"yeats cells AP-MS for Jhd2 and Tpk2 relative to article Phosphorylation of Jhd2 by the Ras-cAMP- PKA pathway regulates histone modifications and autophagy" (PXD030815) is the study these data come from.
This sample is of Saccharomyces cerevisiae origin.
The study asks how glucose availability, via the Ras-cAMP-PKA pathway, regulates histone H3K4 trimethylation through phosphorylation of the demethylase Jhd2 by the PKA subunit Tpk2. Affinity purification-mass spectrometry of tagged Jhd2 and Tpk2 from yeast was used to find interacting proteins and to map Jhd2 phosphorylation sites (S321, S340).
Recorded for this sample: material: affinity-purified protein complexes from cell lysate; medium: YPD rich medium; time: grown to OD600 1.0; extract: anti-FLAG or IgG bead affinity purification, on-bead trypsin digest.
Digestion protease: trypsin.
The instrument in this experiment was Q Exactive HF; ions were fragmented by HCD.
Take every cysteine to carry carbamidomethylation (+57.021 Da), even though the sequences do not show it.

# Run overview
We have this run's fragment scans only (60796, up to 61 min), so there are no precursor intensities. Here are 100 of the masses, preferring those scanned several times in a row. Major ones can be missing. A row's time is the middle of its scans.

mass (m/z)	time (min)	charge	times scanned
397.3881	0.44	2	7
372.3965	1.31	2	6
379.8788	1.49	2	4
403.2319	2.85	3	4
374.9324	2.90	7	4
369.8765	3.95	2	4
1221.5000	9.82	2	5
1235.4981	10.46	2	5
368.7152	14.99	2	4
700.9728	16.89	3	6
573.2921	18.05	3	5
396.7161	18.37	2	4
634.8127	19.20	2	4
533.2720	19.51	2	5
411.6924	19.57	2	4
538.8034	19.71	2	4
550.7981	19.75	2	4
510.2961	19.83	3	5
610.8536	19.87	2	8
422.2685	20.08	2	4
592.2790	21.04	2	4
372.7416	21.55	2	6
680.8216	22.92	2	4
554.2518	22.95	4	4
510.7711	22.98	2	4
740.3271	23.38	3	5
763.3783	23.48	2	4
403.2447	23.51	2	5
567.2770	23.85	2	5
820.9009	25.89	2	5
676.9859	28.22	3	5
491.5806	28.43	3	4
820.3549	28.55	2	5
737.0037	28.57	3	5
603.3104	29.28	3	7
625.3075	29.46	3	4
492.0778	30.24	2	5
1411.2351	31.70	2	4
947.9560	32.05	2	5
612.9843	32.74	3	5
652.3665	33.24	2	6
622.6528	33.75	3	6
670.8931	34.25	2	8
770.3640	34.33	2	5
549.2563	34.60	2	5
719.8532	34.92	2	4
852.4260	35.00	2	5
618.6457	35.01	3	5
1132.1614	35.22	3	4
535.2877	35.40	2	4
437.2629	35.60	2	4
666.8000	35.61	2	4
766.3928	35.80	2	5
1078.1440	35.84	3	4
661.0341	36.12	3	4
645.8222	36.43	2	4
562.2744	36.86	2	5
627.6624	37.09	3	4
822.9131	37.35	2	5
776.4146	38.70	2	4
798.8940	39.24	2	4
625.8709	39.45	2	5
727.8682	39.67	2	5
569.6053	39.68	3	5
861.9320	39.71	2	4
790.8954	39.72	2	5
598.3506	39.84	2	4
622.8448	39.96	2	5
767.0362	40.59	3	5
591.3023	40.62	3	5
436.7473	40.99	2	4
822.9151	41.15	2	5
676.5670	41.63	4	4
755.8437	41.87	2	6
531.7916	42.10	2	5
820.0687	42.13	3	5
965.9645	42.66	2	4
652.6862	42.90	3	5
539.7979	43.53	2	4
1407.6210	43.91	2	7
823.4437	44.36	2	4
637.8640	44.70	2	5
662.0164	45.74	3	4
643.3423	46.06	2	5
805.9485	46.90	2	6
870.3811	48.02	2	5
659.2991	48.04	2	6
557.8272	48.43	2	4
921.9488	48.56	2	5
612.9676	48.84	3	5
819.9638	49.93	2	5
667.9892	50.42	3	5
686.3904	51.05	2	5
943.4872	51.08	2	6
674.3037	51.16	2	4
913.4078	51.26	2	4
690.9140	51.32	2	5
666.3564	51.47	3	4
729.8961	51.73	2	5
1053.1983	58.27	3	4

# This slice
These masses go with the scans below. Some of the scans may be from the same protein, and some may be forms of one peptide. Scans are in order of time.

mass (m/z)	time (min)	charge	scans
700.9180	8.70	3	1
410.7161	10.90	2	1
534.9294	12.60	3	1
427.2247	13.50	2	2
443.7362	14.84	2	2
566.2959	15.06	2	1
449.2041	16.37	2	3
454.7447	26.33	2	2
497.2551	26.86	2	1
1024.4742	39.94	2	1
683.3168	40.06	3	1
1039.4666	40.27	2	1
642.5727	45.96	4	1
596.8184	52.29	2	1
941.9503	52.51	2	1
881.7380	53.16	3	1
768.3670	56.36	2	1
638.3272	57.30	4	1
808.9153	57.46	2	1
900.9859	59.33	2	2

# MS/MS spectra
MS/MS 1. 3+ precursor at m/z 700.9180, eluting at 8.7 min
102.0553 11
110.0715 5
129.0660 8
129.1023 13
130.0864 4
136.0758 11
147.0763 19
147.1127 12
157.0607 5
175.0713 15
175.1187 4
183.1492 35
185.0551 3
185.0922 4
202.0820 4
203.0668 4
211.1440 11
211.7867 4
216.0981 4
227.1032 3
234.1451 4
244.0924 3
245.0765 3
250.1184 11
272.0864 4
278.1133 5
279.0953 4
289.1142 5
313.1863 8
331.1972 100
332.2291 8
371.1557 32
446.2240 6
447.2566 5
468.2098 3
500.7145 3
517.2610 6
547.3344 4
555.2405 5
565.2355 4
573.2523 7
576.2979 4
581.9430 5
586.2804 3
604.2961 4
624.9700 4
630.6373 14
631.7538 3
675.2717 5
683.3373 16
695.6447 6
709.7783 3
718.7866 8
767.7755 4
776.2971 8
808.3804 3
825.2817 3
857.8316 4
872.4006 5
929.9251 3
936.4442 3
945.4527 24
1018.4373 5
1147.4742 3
Possible identities:
1) SSNYDSSDEES(ph)DEEDGKK [90%]
Annotated peaks:
147.0763: a2+
175.0713: b2+
129.1023: y1-H2O+
147.1127: y1+
136.0758: imm(Y)
102.0553: imm(E)
332.2291: y3+
718.7866: y13-H3PO4++
776.2971: y14-H3PO4++
1018.4373: y9-H3PO4+
447.2566: y4+
675.2717: y12-H3PO4++
157.0607: b2-H2O+
289.1142: b3+
130.0864: y1-NH3+
857.8316: y15-H3PO4++
767.7755: y13++
576.2979: y5+
272.0864: b3-NH3+
825.2817: y14++
631.7538: y11-H3PO4++
1147.4742: y10-H3PO4+

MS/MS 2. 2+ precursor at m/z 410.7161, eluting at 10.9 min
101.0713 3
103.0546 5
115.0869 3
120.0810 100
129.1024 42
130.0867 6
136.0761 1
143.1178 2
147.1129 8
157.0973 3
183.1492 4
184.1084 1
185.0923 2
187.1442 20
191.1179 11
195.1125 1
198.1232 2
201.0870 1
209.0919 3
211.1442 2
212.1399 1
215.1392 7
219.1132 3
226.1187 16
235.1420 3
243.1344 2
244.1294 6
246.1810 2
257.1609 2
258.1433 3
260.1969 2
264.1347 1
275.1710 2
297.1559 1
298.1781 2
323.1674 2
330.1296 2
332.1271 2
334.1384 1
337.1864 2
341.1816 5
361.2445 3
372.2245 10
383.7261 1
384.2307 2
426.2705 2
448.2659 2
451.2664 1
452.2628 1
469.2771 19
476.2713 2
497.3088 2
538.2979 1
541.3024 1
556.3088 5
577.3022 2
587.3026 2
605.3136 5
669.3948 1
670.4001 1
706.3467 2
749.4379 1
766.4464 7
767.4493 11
Possible identities:
1) LEEAMVK selected as M+1 [80%]
Annotated peaks:
129.1024: y1-H2O+
147.1129: y1+
215.1392: a2+
130.0867: y1-NH3+
577.3022: y5+
706.3467: y6+
246.1810: y2+
243.1344: b2+

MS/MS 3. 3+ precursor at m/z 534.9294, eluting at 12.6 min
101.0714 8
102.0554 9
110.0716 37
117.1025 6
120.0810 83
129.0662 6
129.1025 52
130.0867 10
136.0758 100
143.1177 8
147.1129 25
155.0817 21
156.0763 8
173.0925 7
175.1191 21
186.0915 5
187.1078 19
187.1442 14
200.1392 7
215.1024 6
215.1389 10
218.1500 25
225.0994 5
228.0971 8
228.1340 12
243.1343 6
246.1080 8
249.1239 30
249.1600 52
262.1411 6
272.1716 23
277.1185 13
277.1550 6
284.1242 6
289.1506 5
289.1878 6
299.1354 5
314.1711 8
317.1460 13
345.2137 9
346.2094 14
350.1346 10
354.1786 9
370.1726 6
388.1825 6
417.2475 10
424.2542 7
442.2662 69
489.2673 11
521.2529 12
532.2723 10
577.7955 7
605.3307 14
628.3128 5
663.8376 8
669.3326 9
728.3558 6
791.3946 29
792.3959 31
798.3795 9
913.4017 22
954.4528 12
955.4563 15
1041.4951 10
Possible identities:
1) FEATLKDEHDLER [99%]
Annotated peaks:
120.0810: imm(F)
110.0716: imm(H)
249.1239: a2+
913.4017: y7+
175.1191: y1+
277.1185: b2+
521.2529: y8++
1041.4951: y8+
417.2475: y3+
532.2723: y4+
798.3795: y6+
669.3326: y5+
102.0554: imm(E)
663.8376: y11++
577.7955: y9++
728.3558: y12++
628.3128: y10++

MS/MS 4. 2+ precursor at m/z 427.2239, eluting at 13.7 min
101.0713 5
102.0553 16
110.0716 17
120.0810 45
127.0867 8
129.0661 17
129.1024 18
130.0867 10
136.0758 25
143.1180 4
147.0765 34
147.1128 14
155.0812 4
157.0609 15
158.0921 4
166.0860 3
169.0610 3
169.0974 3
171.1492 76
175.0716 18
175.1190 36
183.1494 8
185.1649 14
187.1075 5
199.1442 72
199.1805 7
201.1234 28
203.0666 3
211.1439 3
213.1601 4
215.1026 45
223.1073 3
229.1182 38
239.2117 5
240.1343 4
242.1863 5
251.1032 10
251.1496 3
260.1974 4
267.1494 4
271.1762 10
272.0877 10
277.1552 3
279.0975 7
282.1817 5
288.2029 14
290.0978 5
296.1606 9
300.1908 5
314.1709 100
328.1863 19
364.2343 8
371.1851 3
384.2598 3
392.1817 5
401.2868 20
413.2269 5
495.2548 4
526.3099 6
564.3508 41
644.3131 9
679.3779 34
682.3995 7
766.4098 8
Possible identities:
1) SSDYLIR [99%]
Annotated peaks:
564.3508: y4+
175.1190: y1+
679.3779: y5+
147.0765: a2+
136.0758: imm(Y)
401.2868: y3+
175.0716: b2+
157.0609: b2-H2O+
288.2029: y2+
272.0877: b3-H2O+
271.1762: y2-NH3+
766.4098: y6+
290.0978: b3+
392.1817: DYL internal
158.0921: y1-NH3+
384.2598: y3-NH3+

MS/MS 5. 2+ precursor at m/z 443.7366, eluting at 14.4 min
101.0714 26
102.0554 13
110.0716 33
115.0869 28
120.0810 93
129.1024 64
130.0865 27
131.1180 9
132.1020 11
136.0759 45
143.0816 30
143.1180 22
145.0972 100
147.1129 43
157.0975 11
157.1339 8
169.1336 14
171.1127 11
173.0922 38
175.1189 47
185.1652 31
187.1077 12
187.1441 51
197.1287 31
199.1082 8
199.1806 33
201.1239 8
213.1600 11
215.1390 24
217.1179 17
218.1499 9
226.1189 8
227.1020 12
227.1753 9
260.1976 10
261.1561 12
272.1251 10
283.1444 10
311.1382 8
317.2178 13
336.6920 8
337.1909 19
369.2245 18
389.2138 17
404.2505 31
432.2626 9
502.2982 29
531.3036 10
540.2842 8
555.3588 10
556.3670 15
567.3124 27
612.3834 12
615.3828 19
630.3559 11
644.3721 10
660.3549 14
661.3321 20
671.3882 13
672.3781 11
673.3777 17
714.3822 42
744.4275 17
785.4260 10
Possible identities:
1) TAFYSGIK [99%]
Annotated peaks:
145.0972: a2+
120.0810: imm(F)
129.1024: y1-H2O+
136.0759: imm(Y)
147.1129: y1+
714.3822: y6+
173.0922: b2+
404.2505: y4+
567.3124: y5+
130.0865: y1-NH3+
317.2178: y3+
785.4260: y7+
260.1976: y2+

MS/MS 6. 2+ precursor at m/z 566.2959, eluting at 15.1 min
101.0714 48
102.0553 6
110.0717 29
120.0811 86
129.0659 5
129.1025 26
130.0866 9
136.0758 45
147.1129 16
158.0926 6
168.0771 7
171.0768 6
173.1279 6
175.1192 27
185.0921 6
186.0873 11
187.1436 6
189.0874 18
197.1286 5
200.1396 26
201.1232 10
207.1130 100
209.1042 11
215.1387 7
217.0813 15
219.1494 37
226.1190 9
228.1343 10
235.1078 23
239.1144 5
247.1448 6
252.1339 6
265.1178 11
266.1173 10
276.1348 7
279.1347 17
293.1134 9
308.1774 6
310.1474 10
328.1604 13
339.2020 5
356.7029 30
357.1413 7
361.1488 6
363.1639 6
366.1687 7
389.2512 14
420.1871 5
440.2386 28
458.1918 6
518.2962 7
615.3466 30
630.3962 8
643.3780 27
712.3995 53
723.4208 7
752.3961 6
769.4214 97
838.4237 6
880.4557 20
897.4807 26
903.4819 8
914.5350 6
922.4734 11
Possible identities:
1) SFQGPPETLR [99%]
Annotated peaks:
207.1130: a2+
769.4214: y7+
120.0811: imm(F)
712.3995: y6+
101.0714: imm(Q)
356.7029: y6++
615.3466: y5+
440.2386: y8-H2O++
175.1192: y1+
897.4807: y8+
235.1078: b2+
880.4557: y8-NH3+
389.2512: y3+
186.0873: QG internal
518.2962: y4+
276.1348: FQ internal
215.1387: TL internal
252.1339: GPP internal
102.0553: imm(E)
752.3961: y7-NH3+
158.0926: y1-NH3+
363.1639: b3+
187.1436: TL-CO internal
308.1774: y5++
197.1286: TL-H2O internal
420.1871: b4+

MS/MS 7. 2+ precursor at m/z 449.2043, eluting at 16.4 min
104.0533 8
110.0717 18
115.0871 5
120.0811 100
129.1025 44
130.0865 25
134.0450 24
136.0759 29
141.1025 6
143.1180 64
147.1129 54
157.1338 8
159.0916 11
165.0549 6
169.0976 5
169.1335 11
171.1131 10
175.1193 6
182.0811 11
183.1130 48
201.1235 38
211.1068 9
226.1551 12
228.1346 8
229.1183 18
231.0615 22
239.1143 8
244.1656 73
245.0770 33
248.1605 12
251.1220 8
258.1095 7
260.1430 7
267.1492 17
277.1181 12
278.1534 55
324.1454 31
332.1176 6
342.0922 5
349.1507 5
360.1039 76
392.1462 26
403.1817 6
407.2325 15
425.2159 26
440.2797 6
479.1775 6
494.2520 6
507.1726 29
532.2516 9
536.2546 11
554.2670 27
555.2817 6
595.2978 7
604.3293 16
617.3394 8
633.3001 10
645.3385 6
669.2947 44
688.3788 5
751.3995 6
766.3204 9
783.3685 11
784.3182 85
Possible identities:
1) LDDEFMK [99%]
Annotated peaks:
120.0811: imm(F)
784.3182: y6+
360.1039: DDE internal
278.1534: y2+
147.1129: y1+
129.1025: y1-H2O+
669.2947: y5+
201.1235: a2+
507.1726: DDEF internal
554.2670: y4+
392.1462: DEF internal
130.0865: y1-NH3+
229.1183: b2+
536.2546: y4-H2O+
211.1068: b2-H2O+
104.0533: imm(M)
260.1430: y2-H2O+
342.0922: DDE-H2O internal

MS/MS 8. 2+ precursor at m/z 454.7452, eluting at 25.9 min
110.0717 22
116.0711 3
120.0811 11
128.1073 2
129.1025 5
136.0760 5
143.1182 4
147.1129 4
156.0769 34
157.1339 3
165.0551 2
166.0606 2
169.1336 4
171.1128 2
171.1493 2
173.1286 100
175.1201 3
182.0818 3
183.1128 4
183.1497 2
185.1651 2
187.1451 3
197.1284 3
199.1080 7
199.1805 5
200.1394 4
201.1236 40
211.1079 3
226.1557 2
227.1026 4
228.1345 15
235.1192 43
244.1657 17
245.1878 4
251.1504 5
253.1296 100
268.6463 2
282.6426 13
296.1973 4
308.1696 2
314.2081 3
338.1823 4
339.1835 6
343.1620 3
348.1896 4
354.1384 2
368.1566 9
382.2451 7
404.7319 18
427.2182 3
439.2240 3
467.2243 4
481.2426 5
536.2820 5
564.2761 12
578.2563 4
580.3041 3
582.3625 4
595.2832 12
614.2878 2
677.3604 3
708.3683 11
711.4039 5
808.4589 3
Possible identities:
1) SLLNIDPH [99%]
Annotated peaks:
173.1286: a2+
253.1296: y2+
235.1192: y2-H2O+
201.1236: b2+
156.0769: y1+
110.0717: imm(H)
228.1345: LN internal
595.2832: y5+
708.3683: y6+
368.1566: y3+
481.2426: y4+
200.1394: LN-CO internal
296.1973: b3-H2O+
183.1128: b2-H2O+
578.2563: y5-NH3+
343.1620: NID internal
314.2081: b3+

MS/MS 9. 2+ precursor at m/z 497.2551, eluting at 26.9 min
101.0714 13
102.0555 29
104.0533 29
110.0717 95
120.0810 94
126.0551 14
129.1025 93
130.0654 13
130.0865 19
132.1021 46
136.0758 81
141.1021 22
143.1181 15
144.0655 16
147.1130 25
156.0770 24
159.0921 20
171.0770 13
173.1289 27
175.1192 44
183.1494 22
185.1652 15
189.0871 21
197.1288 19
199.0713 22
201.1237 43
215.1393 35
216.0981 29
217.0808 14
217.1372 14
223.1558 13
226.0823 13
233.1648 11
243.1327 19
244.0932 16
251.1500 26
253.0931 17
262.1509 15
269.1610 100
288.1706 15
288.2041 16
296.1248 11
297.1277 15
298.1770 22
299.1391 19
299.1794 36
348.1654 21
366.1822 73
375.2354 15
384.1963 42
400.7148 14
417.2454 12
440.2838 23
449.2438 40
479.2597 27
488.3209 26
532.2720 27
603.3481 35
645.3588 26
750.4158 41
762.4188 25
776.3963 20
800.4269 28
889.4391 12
Possible identities:
1) NEFDLISR [95%]
Annotated peaks:
120.0810: imm(F)
175.1192: y1+
750.4158: y6+
603.3481: y5+
102.0555: imm(E)
216.0981: a2+
488.3209: y4+
244.0932: b2+
375.2354: y3+
262.1509: y2+
226.0823: b2-H2O+

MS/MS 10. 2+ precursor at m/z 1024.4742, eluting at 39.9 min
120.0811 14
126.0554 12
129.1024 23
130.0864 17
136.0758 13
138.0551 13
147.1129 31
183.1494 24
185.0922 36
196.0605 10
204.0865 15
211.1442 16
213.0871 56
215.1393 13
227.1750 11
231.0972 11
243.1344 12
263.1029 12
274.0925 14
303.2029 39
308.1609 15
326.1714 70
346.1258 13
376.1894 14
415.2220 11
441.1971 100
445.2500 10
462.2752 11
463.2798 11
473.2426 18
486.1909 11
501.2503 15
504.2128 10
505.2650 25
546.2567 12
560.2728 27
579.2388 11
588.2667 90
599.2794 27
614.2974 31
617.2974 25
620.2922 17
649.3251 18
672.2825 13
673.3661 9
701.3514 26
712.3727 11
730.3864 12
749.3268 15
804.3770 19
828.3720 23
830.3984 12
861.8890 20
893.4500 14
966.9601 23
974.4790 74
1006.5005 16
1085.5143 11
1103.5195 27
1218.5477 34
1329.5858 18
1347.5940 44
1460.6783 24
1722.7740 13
Possible identities:
1) DPIDFIEDEPKEDSDGVK [99%]
Annotated peaks:
441.1971: b4+
588.2667: b5+
974.4790: y9+
326.1714: b3+
213.0871: b2+
1347.5940: y12+
303.2029: y3+
185.0922: a2+
1218.5477: y11+
147.1129: y1+
560.2728: a5+
1103.5195: y10+
701.3514: b6+
505.2650: y5+
1460.6783: y13+
183.1494: PI-CO internal
966.9601: y17++
129.1024: y1-H2O+
861.8890: y15++
804.3770: y14++
473.2426: PIDF internal
1329.5858: y12-H2O+
620.2922: y6+
130.0864: y1-NH3+
211.1442: PI internal
749.3268: y7+
308.1609: b3-H2O+
120.0811: imm(F)
376.1894: IDF internal
215.1393: IE-CO internal
672.2825: PKEDSD internal
1722.7740: y15+
830.3984: b7+
263.1029: DF internal
243.1344: IE internal
1085.5143: y10-H2O+

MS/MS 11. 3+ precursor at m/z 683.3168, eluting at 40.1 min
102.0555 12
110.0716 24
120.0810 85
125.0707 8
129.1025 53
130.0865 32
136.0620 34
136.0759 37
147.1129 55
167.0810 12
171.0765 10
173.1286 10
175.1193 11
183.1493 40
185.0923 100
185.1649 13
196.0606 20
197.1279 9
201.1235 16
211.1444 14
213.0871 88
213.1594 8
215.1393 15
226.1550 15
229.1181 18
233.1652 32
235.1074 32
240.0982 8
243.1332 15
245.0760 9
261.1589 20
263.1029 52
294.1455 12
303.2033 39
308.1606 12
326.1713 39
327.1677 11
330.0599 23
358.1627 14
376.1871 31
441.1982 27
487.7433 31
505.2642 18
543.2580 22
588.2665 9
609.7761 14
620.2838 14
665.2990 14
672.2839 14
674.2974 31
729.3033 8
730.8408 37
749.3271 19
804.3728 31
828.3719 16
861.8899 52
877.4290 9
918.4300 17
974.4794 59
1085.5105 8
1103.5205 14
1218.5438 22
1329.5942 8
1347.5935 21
Same neutral mass as scan 10, at another charge and at about the same time. The peaks in common include that scan's y6+, y7+, y9+, y10+, y11+, y12+, y14++ and y15++.
Possible identities:
1) DPIDFIEDEPKEDSDGVK [99%]
Annotated peaks:
185.0923: a2+
213.0871: b2+
120.0810: imm(F)
974.4794: y9+
147.1129: y1+
129.1025: y1-H2O+
861.8899: y15++
263.1029: DF internal
183.1493: PI-CO internal
326.1713: b3+
303.2033: y3+
730.8408: y13++
235.1074: DF-CO internal
130.0865: y1-NH3+
233.1652: FI-CO internal
487.7433: y9++
674.2974: y12++
376.1871: IDF internal
804.3728: y14++
441.1982: b4+
1218.5438: y11+
543.2580: y10-H2O++
1347.5935: y12+
261.1589: FI internal
749.3271: y7+
505.2642: y5+
229.1181: ID internal
918.4300: y16++
201.1235: ID-CO internal
226.1550: PK internal
243.1332: IE internal
215.1393: IE-CO internal
358.1627: IED internal
672.2839: PKEDSD internal
211.1444: PI internal
1103.5205: y10+
620.2838: y6+
665.2990: y12-H2O++
609.7761: y11++
308.1606: b3-H2O+
102.0555: imm(E)
245.0760: ED internal
877.4290: y8+
588.2665: b5+
1085.5105: y10-H2O+

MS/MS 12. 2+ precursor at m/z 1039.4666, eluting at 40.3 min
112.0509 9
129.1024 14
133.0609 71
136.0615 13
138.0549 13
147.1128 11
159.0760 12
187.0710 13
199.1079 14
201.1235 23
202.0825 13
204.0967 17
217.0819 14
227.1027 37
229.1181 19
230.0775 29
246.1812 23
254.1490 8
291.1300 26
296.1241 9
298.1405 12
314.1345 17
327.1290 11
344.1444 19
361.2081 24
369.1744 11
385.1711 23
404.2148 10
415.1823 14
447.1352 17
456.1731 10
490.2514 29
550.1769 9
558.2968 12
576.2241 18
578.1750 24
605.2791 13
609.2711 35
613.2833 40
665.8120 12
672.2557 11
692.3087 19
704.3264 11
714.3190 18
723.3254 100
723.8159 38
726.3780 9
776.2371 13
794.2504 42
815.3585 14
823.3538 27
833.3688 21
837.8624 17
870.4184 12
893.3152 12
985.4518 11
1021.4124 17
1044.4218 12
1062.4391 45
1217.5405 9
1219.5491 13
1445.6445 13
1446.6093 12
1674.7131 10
Possible identities:
1) NDPESFDKEPTADLDISAN [99%]
Annotated peaks:
133.0609: y1+
1062.4391: b9+
613.2833: PTADLD internal
230.0775: b2+
291.1300: y3+
385.1711: PTAD internal
344.1444: DLD internal
204.0967: y2+
837.8624: b15++
314.1345: PES internal
415.1823: ADLD internal
187.0710: y2-NH3+
202.0825: a2+
1044.4218: b9-H2O+
1446.6093: b13+
704.3264: PESFDK internal
327.1290: b3+
1674.7131: b15+
456.1731: b4+
404.2148: y4+
296.1241: PES-H2O internal

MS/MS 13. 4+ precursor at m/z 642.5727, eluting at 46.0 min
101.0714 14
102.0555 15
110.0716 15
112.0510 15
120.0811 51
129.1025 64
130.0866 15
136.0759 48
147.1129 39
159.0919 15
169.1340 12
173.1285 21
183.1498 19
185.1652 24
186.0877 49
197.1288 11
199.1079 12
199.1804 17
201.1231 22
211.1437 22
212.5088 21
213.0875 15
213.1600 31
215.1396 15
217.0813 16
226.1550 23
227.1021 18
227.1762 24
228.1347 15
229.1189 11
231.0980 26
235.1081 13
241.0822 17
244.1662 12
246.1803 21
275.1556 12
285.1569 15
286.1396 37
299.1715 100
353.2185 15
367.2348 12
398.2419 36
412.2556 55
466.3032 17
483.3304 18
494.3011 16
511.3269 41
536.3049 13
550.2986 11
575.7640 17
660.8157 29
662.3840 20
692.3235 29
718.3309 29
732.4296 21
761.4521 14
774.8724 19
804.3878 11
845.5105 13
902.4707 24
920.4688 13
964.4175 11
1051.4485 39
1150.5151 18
Possible identities:
1) EEPKPEPLVLDGLVSCHEYEVK [90%]
Annotated peaks:
129.1025: y1-H2O+
136.0759: imm(Y)
147.1129: y1+
1051.4485: y8+
286.1396: LDG internal
660.8157: y11++
718.3309: y12++
692.3235: b6-H2O+
231.0980: a2+
902.4707: b8-H2O+
246.1803: y2+
662.3840: PKPEPL internal
774.8724: y13++
1150.5151: y9+
575.7640: y9++
241.0822: b2-H2O+
102.0555: a1+
110.0716: imm(H)
130.0866: y1-NH3+
920.4688: b8+
536.3049: PEPLV internal
804.3878: y6+
964.4175: y7+

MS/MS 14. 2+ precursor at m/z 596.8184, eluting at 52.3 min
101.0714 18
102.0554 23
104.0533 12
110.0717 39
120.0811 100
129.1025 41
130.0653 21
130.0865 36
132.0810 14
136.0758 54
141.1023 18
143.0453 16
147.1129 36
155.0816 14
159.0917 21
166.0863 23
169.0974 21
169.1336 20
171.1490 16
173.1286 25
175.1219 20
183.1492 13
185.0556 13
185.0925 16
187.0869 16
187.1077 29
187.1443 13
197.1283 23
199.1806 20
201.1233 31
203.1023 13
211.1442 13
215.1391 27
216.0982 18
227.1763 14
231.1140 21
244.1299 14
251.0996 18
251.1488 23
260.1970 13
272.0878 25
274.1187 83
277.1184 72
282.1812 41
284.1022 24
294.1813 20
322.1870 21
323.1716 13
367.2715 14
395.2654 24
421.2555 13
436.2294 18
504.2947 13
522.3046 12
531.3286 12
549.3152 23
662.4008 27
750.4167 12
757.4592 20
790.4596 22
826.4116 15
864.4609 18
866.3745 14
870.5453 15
Possible identities:
1) DSSLQILFNR [80%]
Annotated peaks:
120.0811: imm(F)
662.4008: y5+
272.0878: b3-H2O+
549.3152: y4+
790.4596: y6+
175.1219: y1+
101.0714: imm(Q)
436.2294: y3+
185.0556: b2-H2O+

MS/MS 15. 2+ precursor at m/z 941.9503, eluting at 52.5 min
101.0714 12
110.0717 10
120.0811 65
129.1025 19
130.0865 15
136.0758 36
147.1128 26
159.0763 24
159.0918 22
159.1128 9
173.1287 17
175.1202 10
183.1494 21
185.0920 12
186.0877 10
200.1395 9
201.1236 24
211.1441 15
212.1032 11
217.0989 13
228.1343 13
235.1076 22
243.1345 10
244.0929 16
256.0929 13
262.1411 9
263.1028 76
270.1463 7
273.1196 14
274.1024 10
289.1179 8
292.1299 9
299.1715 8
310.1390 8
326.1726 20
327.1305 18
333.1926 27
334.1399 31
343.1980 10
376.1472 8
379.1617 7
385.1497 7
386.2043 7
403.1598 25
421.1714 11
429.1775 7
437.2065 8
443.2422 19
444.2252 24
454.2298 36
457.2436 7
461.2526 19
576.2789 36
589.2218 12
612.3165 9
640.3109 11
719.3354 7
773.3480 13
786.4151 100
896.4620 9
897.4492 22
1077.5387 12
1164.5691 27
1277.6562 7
Possible identities:
1) FDASANLSYQPIDQWK [99%]
Annotated peaks:
786.4151: y6+
263.1028: b2+
120.0811: imm(F)
454.2298: QPID internal
136.0758: imm(Y)
576.2789: y4+
334.1399: b3+
1164.5691: y9+
333.1926: y2+
147.1128: y1+
403.1598: b4-H2O+
444.2252: y3-NH3+
159.0763: AS internal
201.1236: LS internal
897.4492: y7-NH3+
235.1076: a2+
159.0918: imm(W)
183.1494: PI-CO internal
326.1726: PID internal
461.2526: y3+
129.1025: y1-H2O+
443.2422: y3-H2O+
173.1287: LS-CO internal
244.0929: DQ internal
130.0865: y1-NH3+
211.1441: PI internal
273.1196: SAN internal
228.1343: NL internal
256.0929: DAS-H2O internal
101.0714: imm(Q)
589.2218: b6-NH3+
1077.5387: y8+
640.3109: PIDQW internal
421.1714: b4+
274.1024: DAS internal
186.0877: AN internal
292.1299: YQ internal
200.1395: NL-CO internal
896.4620: y7-H2O+
299.1715: ANL internal
719.3354: b7+
386.2043: SANL internal
379.1617: SYQ internal
1277.6562: y10+

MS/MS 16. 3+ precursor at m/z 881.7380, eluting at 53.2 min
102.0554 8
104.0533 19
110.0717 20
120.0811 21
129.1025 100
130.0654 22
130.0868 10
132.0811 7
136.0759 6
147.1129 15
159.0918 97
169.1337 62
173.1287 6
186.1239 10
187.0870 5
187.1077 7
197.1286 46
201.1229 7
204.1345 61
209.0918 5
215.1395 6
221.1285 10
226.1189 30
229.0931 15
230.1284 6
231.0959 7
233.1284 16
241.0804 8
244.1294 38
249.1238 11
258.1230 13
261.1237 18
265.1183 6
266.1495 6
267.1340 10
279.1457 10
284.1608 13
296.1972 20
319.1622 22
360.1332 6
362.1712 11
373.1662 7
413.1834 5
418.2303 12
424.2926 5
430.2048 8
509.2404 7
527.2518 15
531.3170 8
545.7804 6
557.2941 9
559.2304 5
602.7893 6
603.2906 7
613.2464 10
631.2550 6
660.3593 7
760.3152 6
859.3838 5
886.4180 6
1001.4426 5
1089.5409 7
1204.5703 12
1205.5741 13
Possible identities: unassigned
Several fragments fit a peptide of similar m/z: EEDKEFVNNMWAWDKPVVVNGEDKEIVDGK, charge 4, m/z 880.67; its peaks: y1+ 147.1129, y2+ 204.1345, y3+ 319.1622, y4+ 418.2303, y5+ 531.3170, b5+ 631.2550, y6+ 660.3593, y10+ 1089.5409

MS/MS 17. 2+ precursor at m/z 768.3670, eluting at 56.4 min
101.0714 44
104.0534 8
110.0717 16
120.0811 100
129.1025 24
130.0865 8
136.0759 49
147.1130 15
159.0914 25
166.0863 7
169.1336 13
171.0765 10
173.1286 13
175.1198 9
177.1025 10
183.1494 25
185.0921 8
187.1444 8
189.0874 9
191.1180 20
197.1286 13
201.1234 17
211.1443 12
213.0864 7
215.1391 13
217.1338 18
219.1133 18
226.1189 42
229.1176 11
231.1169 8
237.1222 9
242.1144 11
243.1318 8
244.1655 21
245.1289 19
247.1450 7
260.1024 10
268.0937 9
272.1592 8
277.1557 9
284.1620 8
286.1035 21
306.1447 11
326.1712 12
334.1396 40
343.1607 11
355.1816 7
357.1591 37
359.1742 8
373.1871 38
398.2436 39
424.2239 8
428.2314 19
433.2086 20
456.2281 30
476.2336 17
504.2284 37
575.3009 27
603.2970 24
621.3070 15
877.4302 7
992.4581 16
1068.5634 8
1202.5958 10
Possible identities:
1) FADPIDFIEDEPK [85%]
Annotated peaks:
120.0811: imm(F)
334.1396: b3+
129.1025: y1-H2O+
244.1655: y2+
191.1180: a2+
219.1133: b2+
992.4581: y8+
147.1130: y1+
326.1712: DPI internal
306.1447: a3+
1202.5958: y10+
130.0865: y1-NH3+
877.4302: y7+

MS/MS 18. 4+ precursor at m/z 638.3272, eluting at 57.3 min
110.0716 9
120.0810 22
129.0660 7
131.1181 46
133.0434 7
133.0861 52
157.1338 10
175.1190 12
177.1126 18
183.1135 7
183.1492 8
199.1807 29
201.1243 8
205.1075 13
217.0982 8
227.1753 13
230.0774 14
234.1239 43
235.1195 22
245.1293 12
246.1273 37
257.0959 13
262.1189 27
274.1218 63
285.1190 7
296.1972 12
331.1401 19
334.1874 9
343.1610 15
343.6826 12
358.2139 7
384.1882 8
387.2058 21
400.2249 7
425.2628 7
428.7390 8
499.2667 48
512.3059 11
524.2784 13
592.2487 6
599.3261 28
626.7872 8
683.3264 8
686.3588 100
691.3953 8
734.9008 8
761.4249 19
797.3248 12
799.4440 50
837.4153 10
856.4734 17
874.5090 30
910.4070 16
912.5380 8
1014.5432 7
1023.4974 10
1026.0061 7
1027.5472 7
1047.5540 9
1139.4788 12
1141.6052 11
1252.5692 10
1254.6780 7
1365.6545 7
Possible identities:
1) LCLIEECHQILNDLLSSSHLR [99%]
Annotated peaks:
686.3588: y6+
274.1218: b2+
799.4440: y7+
246.1273: a2+
599.3261: y5+
387.2058: b3+
343.1610: LND internal
343.6826: y6++
175.1190: y1+
1141.6052: y10+
110.0716: imm(H)
1027.5472: y9+
1026.0061: y17++
400.2249: y7++
133.0434: imm(C(cam))
425.2628: y3+
1254.6780: y11+

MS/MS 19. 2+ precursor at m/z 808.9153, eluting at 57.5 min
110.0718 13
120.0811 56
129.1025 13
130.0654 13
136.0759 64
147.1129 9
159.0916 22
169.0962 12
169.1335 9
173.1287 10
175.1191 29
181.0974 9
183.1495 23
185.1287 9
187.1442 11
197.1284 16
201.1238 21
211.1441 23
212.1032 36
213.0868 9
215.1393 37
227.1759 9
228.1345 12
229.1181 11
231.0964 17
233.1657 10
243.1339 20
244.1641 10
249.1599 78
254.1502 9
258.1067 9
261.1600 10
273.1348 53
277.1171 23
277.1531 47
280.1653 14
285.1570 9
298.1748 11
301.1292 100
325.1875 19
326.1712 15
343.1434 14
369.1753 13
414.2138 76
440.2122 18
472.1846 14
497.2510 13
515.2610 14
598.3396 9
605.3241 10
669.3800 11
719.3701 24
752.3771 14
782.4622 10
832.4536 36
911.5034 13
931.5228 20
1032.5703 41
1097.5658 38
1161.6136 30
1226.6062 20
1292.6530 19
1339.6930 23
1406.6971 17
Possible identities:
1) LPNMETVLNSLTER [99%]
Annotated peaks:
1032.5703: y9+
832.4536: y7+
1161.6136: y10+
175.1191: y1+
719.3701: y6+
211.1441: b2+
183.1495: a2+
931.5228: y8+
325.1875: b3+
1292.6530: y11+
1406.6971: y12+
343.1434: PNM internal
472.1846: PNME internal
752.3771: y13++
605.3241: y5+

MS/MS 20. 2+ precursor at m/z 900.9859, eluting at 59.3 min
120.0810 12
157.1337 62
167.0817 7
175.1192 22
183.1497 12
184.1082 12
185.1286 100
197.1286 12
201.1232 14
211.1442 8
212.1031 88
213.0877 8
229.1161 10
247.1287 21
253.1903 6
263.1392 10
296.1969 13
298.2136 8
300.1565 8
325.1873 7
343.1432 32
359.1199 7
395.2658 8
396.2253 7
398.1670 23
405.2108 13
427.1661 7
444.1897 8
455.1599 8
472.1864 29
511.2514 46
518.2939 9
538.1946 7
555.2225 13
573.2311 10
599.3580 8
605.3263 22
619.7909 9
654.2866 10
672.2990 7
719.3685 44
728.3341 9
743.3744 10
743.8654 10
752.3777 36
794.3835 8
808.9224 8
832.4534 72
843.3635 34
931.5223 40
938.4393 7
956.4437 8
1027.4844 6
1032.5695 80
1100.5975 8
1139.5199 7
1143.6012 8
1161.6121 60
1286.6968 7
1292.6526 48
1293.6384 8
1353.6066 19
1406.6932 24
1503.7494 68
Against scan 19, this peptide measures about 184.14 Da heavier. The peaks in common include scan 19's y6+, y7+, y8+, y9+, y10+, y11+, y12+ and y13++.
Possible identities:
1) ALLPNMETVLNSLTER [90%]
Annotated peaks:
185.1286: b2+
212.1031: PN internal
1032.5695: y9+
832.4534: y7+
1503.7494: y13+
157.1337: a2+
1161.6121: y10+
1292.6526: y11+
719.3685: y6+
931.5223: y8+
752.3777: y13++
343.1432: PNM internal
472.1864: PNME internal
1406.6932: y12+
605.3263: y5+
175.1192: y1+
201.1232: TV internal
405.2108: y3+
184.1082: PN-CO internal
183.1497: LP-CO internal
573.2311: PNMET internal
743.3744: y13-H2O++
743.8654: y13-NH3++
518.2939: y4+
1143.6012: y10-H2O+
211.1442: LP internal
298.2136: b3+
808.9224: y14++
395.2658: b4+
325.1873: LPN internal
672.2990: PNMETV internal

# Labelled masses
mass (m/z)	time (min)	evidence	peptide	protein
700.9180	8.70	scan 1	SSNYDSSDEES(ph)DEEDGKK	NIP1
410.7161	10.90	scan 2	LEEAMVK selected as M+1 (uncertain)	NIP1, if the peptide is right
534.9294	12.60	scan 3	FEATLKDEHDLER	NIP1
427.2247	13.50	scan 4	SSDYLIR	NIP1
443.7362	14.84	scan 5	TAFYSGIK	NIP1
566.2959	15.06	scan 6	SFQGPPETLR	NIP1
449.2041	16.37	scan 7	LDDEFMK	NIP1
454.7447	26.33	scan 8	SLLNIDPH	NIP1
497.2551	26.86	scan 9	NEFDLISR	NIP1
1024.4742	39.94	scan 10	DPIDFIEDEPKEDSDGVK	NIP1
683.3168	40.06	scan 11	DPIDFIEDEPKEDSDGVK	NIP1
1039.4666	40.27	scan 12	NDPESFDKEPTADLDISAN	NIP1
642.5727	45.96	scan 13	EEPKPEPLVLDGLVSCHEYEVK	CTK1
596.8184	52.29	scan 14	DSSLQILFNR (uncertain)	NIP1, if the peptide is right
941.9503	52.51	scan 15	FDASANLSYQPIDQWK	NIP1
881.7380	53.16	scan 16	unassigned	-
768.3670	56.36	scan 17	FADPIDFIEDEPK	NIP1
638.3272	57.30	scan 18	LCLIEECHQILNDLLSSSHLR	NIP1
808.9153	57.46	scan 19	LPNMETVLNSLTER	NIP1
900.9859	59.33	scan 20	ALLPNMETVLNSLTER	NIP1

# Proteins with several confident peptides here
- Scans 1, 3, 4, 5, 6, 7, 8, 9, 10, 11, 12, 15, 17, 18, 19 and 20: 15 peptides of Eukaryotic translation initiation factor 3 subunit C (NIP1, P32497). These scans cover residues 93-110, 144-151, 218-236, 304-319, 344-363, 376-397, 415-427, 557-577, 634-641, 663-672 and 701-716 of its 812 residues. Scans 2 and 14 may belong here too.